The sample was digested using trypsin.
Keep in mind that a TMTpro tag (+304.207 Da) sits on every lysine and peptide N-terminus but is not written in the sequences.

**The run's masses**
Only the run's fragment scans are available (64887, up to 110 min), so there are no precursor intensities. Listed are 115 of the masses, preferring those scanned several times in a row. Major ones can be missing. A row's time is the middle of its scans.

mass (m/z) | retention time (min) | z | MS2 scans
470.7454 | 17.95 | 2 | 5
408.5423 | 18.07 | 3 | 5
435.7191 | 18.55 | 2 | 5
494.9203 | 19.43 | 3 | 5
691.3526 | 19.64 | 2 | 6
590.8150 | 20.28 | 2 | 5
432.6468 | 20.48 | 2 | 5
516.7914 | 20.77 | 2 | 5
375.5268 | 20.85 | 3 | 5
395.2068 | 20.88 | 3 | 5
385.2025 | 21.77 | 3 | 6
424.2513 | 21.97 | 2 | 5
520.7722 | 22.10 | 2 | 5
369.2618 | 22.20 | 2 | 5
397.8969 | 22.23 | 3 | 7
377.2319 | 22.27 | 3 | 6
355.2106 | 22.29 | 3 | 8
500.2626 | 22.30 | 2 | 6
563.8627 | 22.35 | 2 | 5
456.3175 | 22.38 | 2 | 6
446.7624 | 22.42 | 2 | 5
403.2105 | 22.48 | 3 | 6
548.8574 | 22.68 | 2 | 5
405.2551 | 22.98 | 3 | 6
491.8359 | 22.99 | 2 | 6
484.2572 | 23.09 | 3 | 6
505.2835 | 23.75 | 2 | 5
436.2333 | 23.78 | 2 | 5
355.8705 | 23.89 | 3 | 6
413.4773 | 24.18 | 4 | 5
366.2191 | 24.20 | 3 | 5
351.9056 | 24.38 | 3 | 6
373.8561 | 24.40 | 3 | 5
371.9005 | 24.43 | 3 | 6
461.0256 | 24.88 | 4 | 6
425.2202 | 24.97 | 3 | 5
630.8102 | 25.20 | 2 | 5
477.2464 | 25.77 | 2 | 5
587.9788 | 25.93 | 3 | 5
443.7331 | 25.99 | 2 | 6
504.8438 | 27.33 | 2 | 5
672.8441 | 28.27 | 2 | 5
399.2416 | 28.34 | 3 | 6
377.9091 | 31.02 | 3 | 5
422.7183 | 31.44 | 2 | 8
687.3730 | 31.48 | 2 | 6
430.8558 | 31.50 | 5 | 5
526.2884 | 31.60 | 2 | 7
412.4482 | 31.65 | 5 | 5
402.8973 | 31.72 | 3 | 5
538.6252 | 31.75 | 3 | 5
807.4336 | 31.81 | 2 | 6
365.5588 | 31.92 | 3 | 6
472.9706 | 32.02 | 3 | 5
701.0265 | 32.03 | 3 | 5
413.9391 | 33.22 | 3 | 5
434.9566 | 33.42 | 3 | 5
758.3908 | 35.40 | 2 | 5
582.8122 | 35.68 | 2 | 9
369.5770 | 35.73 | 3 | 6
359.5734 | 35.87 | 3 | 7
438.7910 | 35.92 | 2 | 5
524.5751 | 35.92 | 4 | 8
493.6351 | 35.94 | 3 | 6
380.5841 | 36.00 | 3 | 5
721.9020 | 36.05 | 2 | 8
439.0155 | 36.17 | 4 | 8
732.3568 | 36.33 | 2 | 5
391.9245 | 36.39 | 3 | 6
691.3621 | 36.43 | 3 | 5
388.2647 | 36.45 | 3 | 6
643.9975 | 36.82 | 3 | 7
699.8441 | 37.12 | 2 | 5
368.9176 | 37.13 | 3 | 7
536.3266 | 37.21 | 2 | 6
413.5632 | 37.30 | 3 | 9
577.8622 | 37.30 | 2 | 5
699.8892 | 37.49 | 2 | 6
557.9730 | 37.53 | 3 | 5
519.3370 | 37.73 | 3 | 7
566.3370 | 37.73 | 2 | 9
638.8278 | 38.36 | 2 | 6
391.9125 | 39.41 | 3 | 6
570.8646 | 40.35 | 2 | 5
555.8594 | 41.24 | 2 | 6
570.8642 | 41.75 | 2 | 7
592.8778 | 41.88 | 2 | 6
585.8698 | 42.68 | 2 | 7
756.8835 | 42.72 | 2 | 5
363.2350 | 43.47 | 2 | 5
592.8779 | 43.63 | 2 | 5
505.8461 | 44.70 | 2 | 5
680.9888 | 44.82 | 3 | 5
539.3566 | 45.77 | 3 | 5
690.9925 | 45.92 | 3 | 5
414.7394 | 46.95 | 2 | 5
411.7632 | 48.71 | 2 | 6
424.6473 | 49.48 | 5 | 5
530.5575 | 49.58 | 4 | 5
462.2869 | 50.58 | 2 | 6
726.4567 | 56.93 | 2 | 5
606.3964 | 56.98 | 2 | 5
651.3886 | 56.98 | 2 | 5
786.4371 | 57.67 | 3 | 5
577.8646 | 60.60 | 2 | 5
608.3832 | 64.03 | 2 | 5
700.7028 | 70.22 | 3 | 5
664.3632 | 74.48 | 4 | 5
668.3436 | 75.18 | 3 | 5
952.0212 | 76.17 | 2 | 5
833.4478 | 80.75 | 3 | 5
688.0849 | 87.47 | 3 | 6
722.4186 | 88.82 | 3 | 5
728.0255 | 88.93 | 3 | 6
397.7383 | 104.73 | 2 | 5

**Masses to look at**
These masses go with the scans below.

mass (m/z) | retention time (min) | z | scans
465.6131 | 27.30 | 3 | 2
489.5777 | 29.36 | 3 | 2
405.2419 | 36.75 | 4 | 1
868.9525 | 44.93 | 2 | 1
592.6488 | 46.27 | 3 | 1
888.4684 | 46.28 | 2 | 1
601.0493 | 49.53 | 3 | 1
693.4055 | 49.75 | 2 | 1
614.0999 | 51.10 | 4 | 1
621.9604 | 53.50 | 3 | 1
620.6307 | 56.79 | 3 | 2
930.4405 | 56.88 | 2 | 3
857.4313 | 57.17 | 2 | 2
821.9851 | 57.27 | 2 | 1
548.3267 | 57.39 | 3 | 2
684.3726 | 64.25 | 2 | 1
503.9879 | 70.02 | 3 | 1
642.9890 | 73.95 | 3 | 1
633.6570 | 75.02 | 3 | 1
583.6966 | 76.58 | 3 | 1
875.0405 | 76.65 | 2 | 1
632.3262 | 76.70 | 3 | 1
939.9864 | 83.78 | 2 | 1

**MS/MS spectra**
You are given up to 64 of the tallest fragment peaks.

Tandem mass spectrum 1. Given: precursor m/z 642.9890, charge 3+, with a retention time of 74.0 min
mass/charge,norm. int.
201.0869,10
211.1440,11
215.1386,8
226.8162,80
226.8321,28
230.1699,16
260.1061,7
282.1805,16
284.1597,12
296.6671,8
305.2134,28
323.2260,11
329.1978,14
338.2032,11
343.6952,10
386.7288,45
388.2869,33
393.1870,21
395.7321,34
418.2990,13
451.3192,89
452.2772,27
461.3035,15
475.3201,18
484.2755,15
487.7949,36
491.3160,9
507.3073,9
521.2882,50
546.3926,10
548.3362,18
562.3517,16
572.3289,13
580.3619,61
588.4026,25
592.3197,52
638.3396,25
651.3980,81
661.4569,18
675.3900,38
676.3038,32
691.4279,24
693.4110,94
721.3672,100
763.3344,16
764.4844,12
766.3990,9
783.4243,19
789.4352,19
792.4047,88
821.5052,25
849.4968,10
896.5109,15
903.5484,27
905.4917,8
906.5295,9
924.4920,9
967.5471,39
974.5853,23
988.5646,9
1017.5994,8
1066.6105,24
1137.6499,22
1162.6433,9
Best hit: IGLSLDGGM(+15.99)SPADW(+31.99)R
Estimated confidence: possible, 40%
Explained peaks:
mz,ion
393.1870,y2
676.3038,y5
763.3344,y6
418.2990,b1
475.3201,b2
588.4026,b3
903.5484,b6
1017.5994,b8
305.2134,tag ion

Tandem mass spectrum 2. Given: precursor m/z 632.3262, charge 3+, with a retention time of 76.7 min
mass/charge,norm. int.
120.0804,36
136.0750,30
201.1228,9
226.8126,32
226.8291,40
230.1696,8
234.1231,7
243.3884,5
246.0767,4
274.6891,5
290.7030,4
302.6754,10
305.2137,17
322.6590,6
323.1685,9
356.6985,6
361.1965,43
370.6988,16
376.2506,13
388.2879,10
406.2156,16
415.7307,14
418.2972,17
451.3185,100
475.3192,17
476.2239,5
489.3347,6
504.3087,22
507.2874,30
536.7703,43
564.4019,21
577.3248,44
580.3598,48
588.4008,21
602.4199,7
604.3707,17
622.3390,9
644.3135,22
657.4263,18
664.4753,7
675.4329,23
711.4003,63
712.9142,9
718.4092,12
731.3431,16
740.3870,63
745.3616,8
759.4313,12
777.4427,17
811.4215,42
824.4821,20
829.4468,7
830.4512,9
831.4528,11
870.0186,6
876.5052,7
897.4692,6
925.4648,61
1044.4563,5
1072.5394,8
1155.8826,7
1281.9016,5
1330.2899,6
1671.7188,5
Best hit: IGLSLDGGM(+15.99)SPADWR
Estimated confidence: confident, 99%
Explained peaks:
mz,ion
361.1965,y2
476.2239,y3
644.3135,y5
322.6590,y5 2+
731.3431,y6
418.2972,b1
475.3192,b2
588.4008,b3
675.4329,b4
657.4263,b4-H2O
305.2137,tag ion
Another precursor seems to contribute: SAGGYANFLMEK (3+), giving y1 451.3185, b4 577.3248, y2 580.3598, y3 711.4003, b5 740.3870, b6 811.4215, y4 824.4821, b7 925.4648, b8 1072.5394

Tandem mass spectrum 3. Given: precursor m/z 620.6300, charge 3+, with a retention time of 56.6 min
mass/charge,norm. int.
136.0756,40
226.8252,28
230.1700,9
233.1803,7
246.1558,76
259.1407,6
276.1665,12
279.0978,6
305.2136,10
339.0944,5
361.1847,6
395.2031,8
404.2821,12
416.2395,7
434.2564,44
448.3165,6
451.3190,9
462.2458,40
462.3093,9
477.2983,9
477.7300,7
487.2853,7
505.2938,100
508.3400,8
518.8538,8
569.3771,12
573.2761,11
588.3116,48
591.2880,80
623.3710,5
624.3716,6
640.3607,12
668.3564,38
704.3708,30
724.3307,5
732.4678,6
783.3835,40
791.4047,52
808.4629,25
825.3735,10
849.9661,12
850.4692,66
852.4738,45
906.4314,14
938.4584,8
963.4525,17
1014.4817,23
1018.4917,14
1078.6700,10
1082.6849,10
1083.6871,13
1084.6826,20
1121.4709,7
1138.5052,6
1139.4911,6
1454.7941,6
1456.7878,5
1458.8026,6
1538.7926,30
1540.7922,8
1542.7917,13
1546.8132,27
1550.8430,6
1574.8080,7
Best hit: EAYDNGDSIEWTR
Estimated confidence: confident, 99%
Explained peaks:
mz,ion
276.1665,y2
462.2458,y3
591.2880,y4
704.3708,y5
791.4047,y6
906.4314,y7
963.4525,y8
434.2564,b1
505.2938,b2
668.3564,b3
783.3835,b4
259.1407,y2-NH3
573.2761,y4-H2O
487.2853,b2-H2O
1138.5052,b8-H2O
1139.4911,b8-NH3
477.2983,a2
640.3607,a3
279.0978,int YD
136.0756,immonium Y
305.2136,tag ion
Another precursor seems to contribute: SKVITFSEDAR (3+), giving y2 246.1558, y3 361.1847, y6 724.3307, y7 825.3735, y8 938.4584

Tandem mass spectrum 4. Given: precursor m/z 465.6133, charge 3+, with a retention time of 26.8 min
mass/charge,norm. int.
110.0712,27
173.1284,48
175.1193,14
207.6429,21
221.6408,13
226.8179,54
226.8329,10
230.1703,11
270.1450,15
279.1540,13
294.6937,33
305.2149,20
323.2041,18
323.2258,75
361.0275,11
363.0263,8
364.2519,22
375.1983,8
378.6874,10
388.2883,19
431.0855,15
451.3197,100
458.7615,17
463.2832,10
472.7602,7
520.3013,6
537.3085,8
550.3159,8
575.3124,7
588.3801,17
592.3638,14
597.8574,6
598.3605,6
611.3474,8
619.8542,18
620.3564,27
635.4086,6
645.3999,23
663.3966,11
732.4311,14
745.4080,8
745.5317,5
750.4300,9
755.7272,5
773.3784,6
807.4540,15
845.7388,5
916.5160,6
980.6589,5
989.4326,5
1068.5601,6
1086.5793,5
Best hit: SISASGHK
Estimated confidence: confident, 99%
Explained peaks:
mz,ion
451.3197,y1
588.3801,y2
294.6937,y2 2+
645.3999,y3
323.2041,y3 2+
732.4311,y4
592.3638,b3
663.3966,b4
750.4300,b5
807.4540,b6
472.7602,b7 2+
364.2519,a1
635.4086,a4
110.0712,immonium H
305.2149,tag ion

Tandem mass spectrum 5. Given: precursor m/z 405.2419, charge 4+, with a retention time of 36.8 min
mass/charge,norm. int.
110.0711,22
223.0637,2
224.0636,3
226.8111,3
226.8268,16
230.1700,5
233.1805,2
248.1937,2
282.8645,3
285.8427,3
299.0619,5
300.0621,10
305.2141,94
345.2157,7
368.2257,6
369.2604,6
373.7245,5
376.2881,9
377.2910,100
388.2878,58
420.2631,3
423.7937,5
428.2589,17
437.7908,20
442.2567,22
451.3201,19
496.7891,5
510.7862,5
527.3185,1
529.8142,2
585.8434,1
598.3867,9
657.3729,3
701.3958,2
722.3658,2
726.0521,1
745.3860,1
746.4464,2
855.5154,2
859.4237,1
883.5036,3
Best hit: RIDGHHFK
Estimated confidence: confident, 99%
Explained peaks:
mz,ion
451.3201,y1
598.3867,y2
368.2257,y3 2+
345.2157,b3 2+
746.4464,b4
373.7245,b4 2+
883.5036,b5
442.2567,b5 2+
510.7862,b6 2+
855.5154,a5
110.0711,immonium H
305.2141,tag ion

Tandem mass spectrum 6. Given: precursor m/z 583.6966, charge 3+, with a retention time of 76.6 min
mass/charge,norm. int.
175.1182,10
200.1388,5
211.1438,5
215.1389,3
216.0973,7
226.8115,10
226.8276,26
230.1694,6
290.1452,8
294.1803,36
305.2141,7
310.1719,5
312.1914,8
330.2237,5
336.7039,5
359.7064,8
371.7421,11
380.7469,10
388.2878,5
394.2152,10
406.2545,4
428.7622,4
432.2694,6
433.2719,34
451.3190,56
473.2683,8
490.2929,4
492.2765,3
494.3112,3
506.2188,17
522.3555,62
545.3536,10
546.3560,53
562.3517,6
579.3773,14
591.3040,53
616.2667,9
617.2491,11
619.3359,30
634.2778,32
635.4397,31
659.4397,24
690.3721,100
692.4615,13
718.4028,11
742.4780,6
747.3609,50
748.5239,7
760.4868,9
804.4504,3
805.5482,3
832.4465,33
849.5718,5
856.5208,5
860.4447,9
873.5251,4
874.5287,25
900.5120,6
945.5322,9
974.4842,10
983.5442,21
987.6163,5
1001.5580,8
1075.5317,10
Best hit: NGDVPLTIIAK
Estimated confidence: confident, 99%
Explained peaks:
mz,ion
451.3190,y1
522.3555,y2
635.4397,y3
748.5239,y4
849.5718,y5
591.3040,b3
690.3721,b4
900.5120,b6
1001.5580,b7
983.5442,b7-H2O
294.1803,int PLT-H2O
312.1914,int PLT
305.2141,tag ion

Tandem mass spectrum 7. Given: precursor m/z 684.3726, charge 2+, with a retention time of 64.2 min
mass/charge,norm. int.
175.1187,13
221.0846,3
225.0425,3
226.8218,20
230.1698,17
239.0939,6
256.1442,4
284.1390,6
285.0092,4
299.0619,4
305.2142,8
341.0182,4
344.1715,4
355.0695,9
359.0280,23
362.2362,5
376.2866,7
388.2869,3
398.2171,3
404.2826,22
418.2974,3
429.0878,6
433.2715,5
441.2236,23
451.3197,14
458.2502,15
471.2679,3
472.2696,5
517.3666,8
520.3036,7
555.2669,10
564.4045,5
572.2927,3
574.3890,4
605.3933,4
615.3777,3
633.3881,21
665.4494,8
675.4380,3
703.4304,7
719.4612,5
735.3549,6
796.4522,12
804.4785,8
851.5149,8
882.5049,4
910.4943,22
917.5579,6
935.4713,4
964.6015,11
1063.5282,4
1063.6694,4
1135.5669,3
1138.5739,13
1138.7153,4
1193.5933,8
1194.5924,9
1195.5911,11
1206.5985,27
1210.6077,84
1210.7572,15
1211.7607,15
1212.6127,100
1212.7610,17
Best hit: GASIYNPWR
Estimated confidence: confident, 99%
Explained peaks:
mz,ion
175.1187,y1
458.2502,y3
572.2927,y4
735.3549,y5
935.4713,y7
362.2362,b1
433.2715,b2
520.3036,b3
633.3881,b4
796.4522,b5
910.4943,b6
344.1715,y2-NH3
441.2236,y3-NH3
555.2669,y4-NH3
615.3777,b4-H2O
605.3933,a4
882.5049,a6
305.2142,tag ion

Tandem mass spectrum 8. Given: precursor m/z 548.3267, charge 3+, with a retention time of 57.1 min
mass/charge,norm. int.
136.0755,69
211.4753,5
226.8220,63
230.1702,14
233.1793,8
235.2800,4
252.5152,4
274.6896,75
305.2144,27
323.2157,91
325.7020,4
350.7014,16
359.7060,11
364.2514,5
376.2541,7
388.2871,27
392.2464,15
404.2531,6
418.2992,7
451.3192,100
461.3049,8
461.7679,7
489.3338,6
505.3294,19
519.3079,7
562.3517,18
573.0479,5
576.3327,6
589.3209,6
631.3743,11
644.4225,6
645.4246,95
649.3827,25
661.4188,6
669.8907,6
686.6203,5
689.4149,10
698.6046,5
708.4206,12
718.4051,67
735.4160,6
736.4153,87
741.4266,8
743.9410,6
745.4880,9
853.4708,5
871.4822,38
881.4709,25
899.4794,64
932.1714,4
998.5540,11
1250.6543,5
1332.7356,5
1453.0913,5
Best hit: SLGSSYVPPK
Estimated confidence: confident, 99%
Explained peaks:
mz,ion
451.3192,y1
274.6896,y2 2+
645.4246,y3
323.2157,y3 2+
392.2464,b1
505.3294,b2
562.3517,b3
649.3827,b4
736.4153,b5
899.4794,b6
998.5540,b7
631.3743,b4-H2O
718.4051,b5-H2O
881.4709,b6-H2O
364.2514,a1
708.4206,a5
871.4822,a6
136.0755,immonium Y
305.2144,tag ion

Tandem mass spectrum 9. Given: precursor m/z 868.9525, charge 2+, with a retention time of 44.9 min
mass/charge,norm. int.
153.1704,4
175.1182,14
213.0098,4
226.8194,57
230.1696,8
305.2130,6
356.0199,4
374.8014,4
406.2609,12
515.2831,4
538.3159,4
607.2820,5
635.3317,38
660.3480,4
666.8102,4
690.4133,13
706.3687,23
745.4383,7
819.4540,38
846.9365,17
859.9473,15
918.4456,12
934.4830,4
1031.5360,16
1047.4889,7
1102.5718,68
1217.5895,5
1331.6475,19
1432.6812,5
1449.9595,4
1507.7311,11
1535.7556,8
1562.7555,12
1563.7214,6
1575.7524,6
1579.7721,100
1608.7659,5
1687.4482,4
Best hit: TGGDAPDQ(+0.98)TTTIVR
Estimated confidence: confident, 99%
Explained peaks:
mz,ion
175.1182,y1
690.4133,y6
819.4540,y7
934.4830,y8
1031.5360,y9
1102.5718,y10
1217.5895,y11
1331.6475,y13
406.2609,b1
635.3317,b4
706.3687,b5
918.4456,b7
1047.4889,b8
859.9473,precursor-H2O 2+
305.2130,tag ion

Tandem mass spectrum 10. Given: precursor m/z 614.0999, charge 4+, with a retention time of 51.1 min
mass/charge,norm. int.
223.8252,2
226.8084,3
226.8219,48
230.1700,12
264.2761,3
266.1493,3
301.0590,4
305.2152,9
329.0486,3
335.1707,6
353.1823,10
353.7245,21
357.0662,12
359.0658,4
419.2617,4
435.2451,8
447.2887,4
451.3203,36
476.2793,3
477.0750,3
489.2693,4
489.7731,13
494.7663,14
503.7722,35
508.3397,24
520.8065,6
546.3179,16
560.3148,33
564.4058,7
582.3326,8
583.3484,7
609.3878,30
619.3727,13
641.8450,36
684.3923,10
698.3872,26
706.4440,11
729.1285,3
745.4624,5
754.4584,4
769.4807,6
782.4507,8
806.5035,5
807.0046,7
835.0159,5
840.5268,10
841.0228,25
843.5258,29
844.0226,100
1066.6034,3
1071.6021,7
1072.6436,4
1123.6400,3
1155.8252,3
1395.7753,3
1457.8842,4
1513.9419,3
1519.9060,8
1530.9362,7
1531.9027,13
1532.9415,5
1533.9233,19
Best hit: AAPTHSHIYIPPASPTGK
Estimated confidence: confident, 99%
Explained peaks:
mz,ion
451.3203,y1
508.3397,y2
609.3878,y3
706.4440,y4
353.7245,y4 2+
447.2887,b2
782.4507,b5
435.2451,b6 2+
503.7722,b7 2+
560.3148,b8 2+
641.8450,b9 2+
1395.7753,b10
698.3872,b10 2+
520.8065,y8-H2O 2+
494.7663,b7-H2O 2+
754.4584,a5
266.1493,int PPA
353.1823,int PPAS
305.2152,tag ion

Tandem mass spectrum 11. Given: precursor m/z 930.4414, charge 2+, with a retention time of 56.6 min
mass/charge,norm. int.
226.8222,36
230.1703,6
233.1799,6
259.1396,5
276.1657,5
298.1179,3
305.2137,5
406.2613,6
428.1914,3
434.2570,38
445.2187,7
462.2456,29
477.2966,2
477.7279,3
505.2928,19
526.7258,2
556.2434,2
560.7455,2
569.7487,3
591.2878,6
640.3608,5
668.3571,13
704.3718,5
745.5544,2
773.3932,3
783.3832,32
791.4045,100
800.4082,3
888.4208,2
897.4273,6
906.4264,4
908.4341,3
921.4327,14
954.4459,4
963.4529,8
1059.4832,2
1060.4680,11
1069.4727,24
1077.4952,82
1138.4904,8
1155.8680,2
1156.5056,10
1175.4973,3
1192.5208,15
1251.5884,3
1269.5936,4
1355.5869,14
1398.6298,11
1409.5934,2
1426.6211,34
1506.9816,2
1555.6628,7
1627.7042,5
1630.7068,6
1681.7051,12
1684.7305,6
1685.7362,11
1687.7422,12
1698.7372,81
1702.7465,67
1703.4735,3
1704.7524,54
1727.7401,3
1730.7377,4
Same neutral mass as scan 3, in a different charge state and at about the same time. Recurring here: scan 3's b4, y2, y3, y4, y5, y6, y7 and y8.
Best hit: EAYDNGDSIEWTR
Estimated confidence: confident, 99%
Explained peaks:
mz,ion
276.1657,y2
462.2456,y3
591.2878,y4
704.3718,y5
791.4045,y6
906.4264,y7
963.4529,y8
1077.4952,y9
1192.5208,y10
1355.5869,y11
1426.6211,y12
434.2570,b1
505.2928,b2
668.3571,b3
783.3832,b4
897.4273,b5
954.4459,b6
1069.4727,b7
1156.5056,b8
1269.5936,b9
1398.6298,b10
259.1396,y2-NH3
445.2187,y3-NH3
773.3932,y6-H2O
888.4208,y7-H2O
1059.4832,y9-H2O
1060.4680,y9-NH3
1175.4973,y10-NH3
1409.5934,y12-NH3
1138.4904,b8-H2O
1251.5884,b9-H2O
406.2613,a1
477.2966,a2
640.3608,a3
921.4327,precursor-H2O 2+
305.2137,tag ion

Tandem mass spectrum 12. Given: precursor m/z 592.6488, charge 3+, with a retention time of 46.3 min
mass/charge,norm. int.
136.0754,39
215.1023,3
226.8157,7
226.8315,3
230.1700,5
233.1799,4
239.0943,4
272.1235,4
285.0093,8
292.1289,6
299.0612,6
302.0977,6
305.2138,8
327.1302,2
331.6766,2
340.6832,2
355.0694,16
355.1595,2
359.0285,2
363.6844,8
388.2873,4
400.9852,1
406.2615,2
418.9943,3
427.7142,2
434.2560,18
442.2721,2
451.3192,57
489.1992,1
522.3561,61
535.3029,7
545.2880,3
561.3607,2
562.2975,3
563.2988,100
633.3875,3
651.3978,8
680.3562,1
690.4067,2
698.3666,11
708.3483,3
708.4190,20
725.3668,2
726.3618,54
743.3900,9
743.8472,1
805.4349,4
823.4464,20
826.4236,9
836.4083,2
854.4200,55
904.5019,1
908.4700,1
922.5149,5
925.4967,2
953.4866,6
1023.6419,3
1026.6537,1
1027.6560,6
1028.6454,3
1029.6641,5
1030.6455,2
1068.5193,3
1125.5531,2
Best hit: EEYQVDGEAK
Estimated confidence: confident, 99%
Explained peaks:
mz,ion
451.3192,y1
522.3561,y2
651.3978,y3
708.4190,y4
823.4464,y5
922.5149,y6
434.2560,b1
563.2988,b2
726.3618,b3
854.4200,b4
953.4866,b5
1068.5193,b6
633.3875,y3-H2O
690.4067,y4-H2O
805.4349,y5-H2O
904.5019,y6-H2O
545.2880,b2-H2O
708.3483,b3-H2O
836.4083,b4-H2O
406.2615,a1
535.3029,a2
698.3666,a3
826.4236,a4
925.4967,a5
215.1023,int VD
272.1235,int VDG
292.1289,int YQ
302.0977,int DGE
136.0754,immonium Y
305.2138,tag ion

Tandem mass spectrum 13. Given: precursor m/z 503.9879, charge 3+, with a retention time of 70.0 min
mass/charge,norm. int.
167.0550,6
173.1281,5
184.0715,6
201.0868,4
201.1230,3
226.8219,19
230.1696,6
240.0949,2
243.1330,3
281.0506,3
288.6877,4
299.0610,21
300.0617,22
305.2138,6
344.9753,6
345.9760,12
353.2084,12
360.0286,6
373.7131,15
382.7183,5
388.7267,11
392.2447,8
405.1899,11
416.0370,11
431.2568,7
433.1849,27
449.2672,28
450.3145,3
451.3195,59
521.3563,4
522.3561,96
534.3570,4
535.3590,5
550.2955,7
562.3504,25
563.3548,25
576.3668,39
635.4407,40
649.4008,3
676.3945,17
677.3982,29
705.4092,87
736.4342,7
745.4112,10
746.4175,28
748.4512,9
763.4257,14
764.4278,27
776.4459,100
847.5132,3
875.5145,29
Best hit: SLAEAVIAK
Estimated confidence: confident, 99%
Explained peaks:
mz,ion
451.3195,y1
522.3561,y2
635.4407,y3
392.2447,b1
576.3668,b3
705.4092,b4
776.4459,b5
875.5145,b6
748.4512,a5
201.0868,int AE
305.2138,tag ion

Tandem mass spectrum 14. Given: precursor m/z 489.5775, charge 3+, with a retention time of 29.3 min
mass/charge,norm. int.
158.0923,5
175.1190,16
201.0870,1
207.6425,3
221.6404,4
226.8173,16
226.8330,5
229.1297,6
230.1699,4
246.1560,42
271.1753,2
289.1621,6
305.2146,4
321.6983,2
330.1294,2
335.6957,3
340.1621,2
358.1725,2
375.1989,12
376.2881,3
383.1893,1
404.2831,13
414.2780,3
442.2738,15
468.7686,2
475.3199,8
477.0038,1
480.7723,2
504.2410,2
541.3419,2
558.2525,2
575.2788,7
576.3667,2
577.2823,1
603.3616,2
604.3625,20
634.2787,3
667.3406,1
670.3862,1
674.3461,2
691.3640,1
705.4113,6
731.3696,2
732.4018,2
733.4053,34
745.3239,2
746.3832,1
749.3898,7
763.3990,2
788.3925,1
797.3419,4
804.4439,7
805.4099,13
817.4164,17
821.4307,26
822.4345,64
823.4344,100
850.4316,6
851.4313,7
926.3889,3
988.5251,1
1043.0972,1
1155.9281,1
Best hit: HVEYETDNR
Estimated confidence: likely, 65%
Explained peaks:
mz,ion
175.1190,y1
289.1621,y2
634.2787,y5
797.3419,y6
926.3889,y7
442.2738,b1
221.6404,b1 2+
541.3419,b2
271.1753,b2 2+
670.3862,b3
335.6957,b3 2+
158.0923,y1-NH3
414.2780,a1
305.2146,tag ion

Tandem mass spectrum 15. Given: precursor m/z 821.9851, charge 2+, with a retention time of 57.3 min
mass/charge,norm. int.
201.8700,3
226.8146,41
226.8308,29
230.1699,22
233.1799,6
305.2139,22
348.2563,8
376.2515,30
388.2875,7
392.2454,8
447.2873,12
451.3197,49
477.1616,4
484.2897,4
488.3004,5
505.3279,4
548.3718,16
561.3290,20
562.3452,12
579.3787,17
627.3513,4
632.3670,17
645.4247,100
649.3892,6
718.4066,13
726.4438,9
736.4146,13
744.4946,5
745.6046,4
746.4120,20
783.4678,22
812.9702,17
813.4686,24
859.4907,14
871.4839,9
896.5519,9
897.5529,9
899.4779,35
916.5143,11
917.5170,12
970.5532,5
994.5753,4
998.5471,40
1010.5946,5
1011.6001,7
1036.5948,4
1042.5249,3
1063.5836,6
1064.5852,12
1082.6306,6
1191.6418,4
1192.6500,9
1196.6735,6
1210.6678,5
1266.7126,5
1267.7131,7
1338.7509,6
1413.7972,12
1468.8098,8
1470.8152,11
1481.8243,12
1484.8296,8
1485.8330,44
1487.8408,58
The same neutral mass as scan 8, at another charge and at about the same time. Recurring here: scan 8's b2, b3, b4, b5, b6, b7, y1 and y3.
Best hit: SLGSSYVPPK
Estimated confidence: confident, 99%
Explained peaks:
mz,ion
451.3197,y1
548.3718,y2
645.4247,y3
744.4946,y4
392.2454,b1
505.3279,b2
562.3452,b3
649.3892,b4
736.4146,b5
899.4779,b6
998.5471,b7
1192.6500,b9
1064.5852,y7-NH3
718.4066,b5-H2O
871.4839,a6
970.5532,a7
813.4686,precursor-NH3 2+
305.2139,tag ion
Another precursor seems to contribute: AANANLGFQK (2+), giving b2 447.2873, b3 561.3290, y2 579.3787, b4 632.3670, y3 726.4438, b5 746.4120, y4 783.4678, b6 859.4907, y5 896.5519, b7 916.5143, y6 1010.5946, b8 1063.5836, b9 1191.6418, y9 1266.7126

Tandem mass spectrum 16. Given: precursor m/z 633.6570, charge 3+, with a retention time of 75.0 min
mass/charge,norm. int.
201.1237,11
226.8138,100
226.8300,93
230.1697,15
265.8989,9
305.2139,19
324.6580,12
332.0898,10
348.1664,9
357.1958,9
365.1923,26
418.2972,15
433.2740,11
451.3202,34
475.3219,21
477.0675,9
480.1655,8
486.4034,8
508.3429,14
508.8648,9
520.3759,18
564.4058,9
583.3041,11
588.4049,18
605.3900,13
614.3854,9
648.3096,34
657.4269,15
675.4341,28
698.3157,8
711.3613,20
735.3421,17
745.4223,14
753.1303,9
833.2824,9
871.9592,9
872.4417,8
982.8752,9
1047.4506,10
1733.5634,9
Compared with scan 2, the neutral mass is about 3.99 Da heavier. The peaks in common include that scan's b1, b2, b3 and b4. Moved by the same mass, divided by the ion's charge: that scan's y2 to 365.1923, y5 to 648.3096, y5 2+ to 324.6580, y6 to 735.3421.
Best hit: IGLSLDGGM(+15.99)SPADW(+3.99)R
Estimated confidence: probable, 90%
Explained peaks:
mz,ion
365.1923,y2
648.3096,y5
324.6580,y5 2+
735.3421,y6
418.2972,b1
475.3219,b2
588.4049,b3
675.4341,b4
348.1664,y2-NH3
1047.4506,y10-CH4SO
657.4269,b4-H2O
305.2139,tag ion

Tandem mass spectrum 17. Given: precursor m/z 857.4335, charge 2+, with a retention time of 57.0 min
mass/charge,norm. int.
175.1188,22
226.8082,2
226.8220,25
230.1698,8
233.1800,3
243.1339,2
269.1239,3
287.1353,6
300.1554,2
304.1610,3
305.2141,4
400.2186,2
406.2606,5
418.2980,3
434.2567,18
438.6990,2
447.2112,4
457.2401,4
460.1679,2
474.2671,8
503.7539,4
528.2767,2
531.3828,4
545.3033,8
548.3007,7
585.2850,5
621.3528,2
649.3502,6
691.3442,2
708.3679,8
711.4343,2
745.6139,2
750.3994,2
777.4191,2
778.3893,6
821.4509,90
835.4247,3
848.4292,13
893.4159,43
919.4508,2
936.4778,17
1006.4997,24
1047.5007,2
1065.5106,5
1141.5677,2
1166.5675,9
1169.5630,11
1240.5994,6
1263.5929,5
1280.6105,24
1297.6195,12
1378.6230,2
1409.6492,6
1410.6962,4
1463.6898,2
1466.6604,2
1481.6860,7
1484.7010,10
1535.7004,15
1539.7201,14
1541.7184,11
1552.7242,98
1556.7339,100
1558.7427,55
Best hit: ENTEDLYAGIER
Estimated confidence: confident, 99%
Explained peaks:
mz,ion
175.1188,y1
304.1610,y2
474.2671,y4
545.3033,y5
708.3679,y6
821.4509,y7
936.4778,y8
1065.5106,y9
1166.5675,y10
1280.6105,y11
434.2567,b1
548.3007,b2
649.3502,b3
778.3893,b4
893.4159,b5
1006.4997,b6
1169.5630,b7
1240.5994,b8
1297.6195,b9
1410.6962,b10
287.1353,y2-NH3
400.2186,y3-NH3
457.2401,y4-NH3
528.2767,y5-NH3
691.3442,y6-NH3
919.4508,y8-NH3
1047.5007,y9-H2O
1263.5929,y11-NH3
406.2606,a1
621.3528,a3
750.3994,a4
1141.5677,a7
848.4292,precursor-H2O 2+
243.1339,int IE
300.1554,int GIE
460.1679,int NTED
305.2141,tag ion

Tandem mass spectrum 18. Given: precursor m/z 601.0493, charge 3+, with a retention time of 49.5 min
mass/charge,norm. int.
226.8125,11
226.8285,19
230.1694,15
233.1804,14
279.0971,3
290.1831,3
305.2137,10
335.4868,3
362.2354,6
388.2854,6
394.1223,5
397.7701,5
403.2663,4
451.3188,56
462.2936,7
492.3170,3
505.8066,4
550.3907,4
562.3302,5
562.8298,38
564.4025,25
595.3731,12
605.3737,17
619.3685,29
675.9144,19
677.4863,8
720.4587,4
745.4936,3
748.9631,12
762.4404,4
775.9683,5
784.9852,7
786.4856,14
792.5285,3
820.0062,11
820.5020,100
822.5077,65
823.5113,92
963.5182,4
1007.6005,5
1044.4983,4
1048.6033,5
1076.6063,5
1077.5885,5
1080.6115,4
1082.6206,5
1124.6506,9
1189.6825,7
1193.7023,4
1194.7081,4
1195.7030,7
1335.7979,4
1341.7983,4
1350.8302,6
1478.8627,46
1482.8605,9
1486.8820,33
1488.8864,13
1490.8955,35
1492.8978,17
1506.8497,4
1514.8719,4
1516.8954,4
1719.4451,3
Best hit: GKESNIIK
Estimated confidence: confident, 99%
Explained peaks:
mz,ion
451.3188,y1
564.4025,y2
677.4863,y3
1007.6005,y6
720.4587,y7 2+
362.2354,b1
397.7701,b2 2+
462.2936,b3 2+
505.8066,b4 2+
1124.6506,b5
562.8298,b5 2+
619.3685,b6 2+
1350.8302,b7
675.9144,b7 2+
595.3731,precursor-NH3 3+
305.2137,tag ion

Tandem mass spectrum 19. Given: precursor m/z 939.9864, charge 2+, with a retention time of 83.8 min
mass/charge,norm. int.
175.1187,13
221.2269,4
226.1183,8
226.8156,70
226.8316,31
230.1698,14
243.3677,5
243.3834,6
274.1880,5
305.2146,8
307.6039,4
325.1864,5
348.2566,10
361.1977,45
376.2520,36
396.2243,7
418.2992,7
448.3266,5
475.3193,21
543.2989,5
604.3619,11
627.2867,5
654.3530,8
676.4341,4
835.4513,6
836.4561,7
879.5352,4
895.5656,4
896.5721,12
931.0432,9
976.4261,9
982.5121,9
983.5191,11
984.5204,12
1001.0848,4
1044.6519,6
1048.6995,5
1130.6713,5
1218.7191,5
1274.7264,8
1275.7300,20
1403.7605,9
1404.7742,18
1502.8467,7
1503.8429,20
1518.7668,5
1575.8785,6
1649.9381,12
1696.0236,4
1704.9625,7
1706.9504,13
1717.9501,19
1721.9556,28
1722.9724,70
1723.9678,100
Against scan 2, this peptide measures about 16.00 Da lighter. Shared peaks include scan 2's b1, b2 and y2.
Best hit: IGLSLDGGMSPADWR
Estimated confidence: probable, 90%
Explained peaks:
mz,ion
175.1187,y1
361.1977,y2
976.4261,y9
418.2992,b1
475.3193,b2
1403.7605,b12
1518.7668,b13
627.2867,y5-NH3
305.2146,tag ion
Another precursor seems to contribute: AVEGSSFPQVALLVR (2+), giving y2 274.1880, b3 604.3619, b6 835.4513, y8 895.5656, b7 982.5121

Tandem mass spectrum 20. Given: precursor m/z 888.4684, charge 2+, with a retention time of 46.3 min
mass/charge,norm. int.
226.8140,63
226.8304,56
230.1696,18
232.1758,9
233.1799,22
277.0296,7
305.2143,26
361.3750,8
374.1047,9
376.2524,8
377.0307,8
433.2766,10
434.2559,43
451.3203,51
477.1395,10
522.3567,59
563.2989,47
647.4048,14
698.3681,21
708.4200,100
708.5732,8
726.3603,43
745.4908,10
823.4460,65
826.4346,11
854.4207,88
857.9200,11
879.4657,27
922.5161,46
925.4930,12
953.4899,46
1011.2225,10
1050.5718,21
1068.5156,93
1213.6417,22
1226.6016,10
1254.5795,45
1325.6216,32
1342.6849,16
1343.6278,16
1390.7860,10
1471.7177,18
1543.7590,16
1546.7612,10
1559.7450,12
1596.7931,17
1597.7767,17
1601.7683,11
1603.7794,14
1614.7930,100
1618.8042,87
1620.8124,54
Same neutral mass as scan 12, at another charge and at about the same time. Recurring here: scan 12's b4, b5, b6, y1, y2, y4, y5 and y6.
Best hit: EEYQVDGEAK
Estimated confidence: confident, 99%
Explained peaks:
mz,ion
451.3203,y1
522.3567,y2
708.4200,y4
823.4460,y5
922.5161,y6
1050.5718,y7
1213.6417,y8
1342.6849,y9
434.2559,b1
563.2989,b2
726.3603,b3
854.4207,b4
953.4899,b5
1068.5156,b6
1254.5795,b8
1325.6216,b9
698.3681,a3
925.4930,a5
879.4657,precursor-H2O 2+
305.2143,tag ion

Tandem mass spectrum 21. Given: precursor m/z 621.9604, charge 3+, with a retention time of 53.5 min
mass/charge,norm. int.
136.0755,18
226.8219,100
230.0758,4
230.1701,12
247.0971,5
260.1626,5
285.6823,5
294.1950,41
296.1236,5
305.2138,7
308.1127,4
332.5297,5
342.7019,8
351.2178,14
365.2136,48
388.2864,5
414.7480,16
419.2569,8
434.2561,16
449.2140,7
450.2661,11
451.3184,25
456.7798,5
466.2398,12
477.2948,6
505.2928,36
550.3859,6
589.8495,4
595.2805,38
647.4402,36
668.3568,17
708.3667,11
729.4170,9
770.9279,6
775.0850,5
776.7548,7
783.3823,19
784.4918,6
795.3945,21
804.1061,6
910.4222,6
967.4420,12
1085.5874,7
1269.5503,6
Against scan 11, this peptide measures about 3.99 Da heavier. Recurring here: scan 11's b1, b2, b3 and b4. Moved by the same mass: scan 11's y3 to 466.2398, y4 to 595.2805, y5 to 708.3667, y6 to 795.3945, y7 to 910.4222.
Best hit: EAYDNGDSIEW(+3.99)TR
Estimated confidence: probable, 85%
Explained peaks:
mz,ion
466.2398,y3
595.2805,y4
708.3667,y5
795.3945,y6
910.4222,y7
967.4420,y8
434.2561,b1
505.2928,b2
668.3568,b3
783.3823,b4
449.2140,y3-NH3
477.2948,a2
136.0755,immonium Y
305.2138,tag ion

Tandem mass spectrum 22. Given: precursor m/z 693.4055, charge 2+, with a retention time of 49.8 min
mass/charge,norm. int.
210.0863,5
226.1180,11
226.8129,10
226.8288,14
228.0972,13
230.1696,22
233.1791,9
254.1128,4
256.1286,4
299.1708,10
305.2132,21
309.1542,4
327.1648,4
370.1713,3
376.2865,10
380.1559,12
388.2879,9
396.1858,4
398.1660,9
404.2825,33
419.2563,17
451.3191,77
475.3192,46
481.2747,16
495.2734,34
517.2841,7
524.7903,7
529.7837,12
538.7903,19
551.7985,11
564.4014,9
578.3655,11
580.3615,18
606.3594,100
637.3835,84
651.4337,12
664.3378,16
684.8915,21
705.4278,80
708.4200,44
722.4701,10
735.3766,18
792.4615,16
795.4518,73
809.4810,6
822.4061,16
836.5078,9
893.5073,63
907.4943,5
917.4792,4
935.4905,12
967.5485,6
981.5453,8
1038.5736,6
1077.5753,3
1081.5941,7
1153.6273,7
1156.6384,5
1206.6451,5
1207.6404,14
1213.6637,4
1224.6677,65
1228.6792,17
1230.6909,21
Best hit: NMNASLK
Estimated confidence: confident, 99%
Explained peaks:
mz,ion
451.3191,y1
564.4014,y2
651.4337,y3
722.4701,y4
836.5078,y5
967.5485,y6
419.2563,b1
664.3378,b3
735.3766,b4
822.4061,b5
935.4905,b6
917.4792,b6-H2O
907.4943,a6
684.8915,precursor-NH3 2+
305.2132,tag ion

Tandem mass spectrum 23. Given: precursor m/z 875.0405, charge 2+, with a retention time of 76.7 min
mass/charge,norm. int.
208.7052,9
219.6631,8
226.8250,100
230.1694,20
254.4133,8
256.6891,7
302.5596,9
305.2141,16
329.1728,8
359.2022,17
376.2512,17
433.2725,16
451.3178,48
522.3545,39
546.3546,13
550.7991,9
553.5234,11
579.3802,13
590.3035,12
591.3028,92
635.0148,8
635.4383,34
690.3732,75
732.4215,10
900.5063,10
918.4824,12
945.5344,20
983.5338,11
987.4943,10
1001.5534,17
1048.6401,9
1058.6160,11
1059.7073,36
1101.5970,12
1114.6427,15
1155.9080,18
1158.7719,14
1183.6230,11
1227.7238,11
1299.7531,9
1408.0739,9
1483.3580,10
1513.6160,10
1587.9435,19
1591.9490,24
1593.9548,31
Same neutral mass as scan 6, at another charge and at about the same time. The peaks in common include that scan's b3, b4, b6, b7, y1, y2 and y3.
Best hit: NGDVPLTIIAK
Estimated confidence: confident, 99%
Explained peaks:
mz,ion
451.3178,y1
522.3545,y2
635.4383,y3
1059.7073,y7
1158.7719,y8
591.3028,b3
690.3732,b4
900.5063,b6
1001.5534,b7
1114.6427,b8
1227.7238,b9
305.2141,tag ion

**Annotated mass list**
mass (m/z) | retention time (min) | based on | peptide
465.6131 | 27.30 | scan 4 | SISASGHK
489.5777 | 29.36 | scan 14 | HVEYETDNR (uncertain)
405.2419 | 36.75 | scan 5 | RIDGHHFK
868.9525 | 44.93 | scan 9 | TGGDAPDQ(+0.98)TTTIVR
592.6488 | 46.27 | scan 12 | EEYQVDGEAK
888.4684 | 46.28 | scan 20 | EEYQVDGEAK
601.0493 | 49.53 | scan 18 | GKESNIIK
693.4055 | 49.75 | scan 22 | NMNASLK
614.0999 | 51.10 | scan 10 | AAPTHSHIYIPPASPTGK
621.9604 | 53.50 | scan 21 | EAYDNGDSIEW(+3.99)TR
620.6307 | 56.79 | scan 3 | EAYDNGDSIEWTR
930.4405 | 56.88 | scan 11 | EAYDNGDSIEWTR
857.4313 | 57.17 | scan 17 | ENTEDLYAGIER
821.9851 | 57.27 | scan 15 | SLGSSYVPPK
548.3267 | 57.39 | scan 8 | SLGSSYVPPK
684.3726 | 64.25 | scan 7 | GASIYNPWR
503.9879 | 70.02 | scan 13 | SLAEAVIAK
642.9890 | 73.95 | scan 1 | IGLSLDGGM(+15.99)SPADW(+31.99)R (only a guess)
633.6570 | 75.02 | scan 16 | IGLSLDGGM(+15.99)SPADW(+3.99)R
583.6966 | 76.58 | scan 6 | NGDVPLTIIAK
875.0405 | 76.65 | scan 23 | NGDVPLTIIAK
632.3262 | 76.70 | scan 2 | IGLSLDGGM(+15.99)SPADWR
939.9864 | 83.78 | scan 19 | IGLSLDGGMSPADWR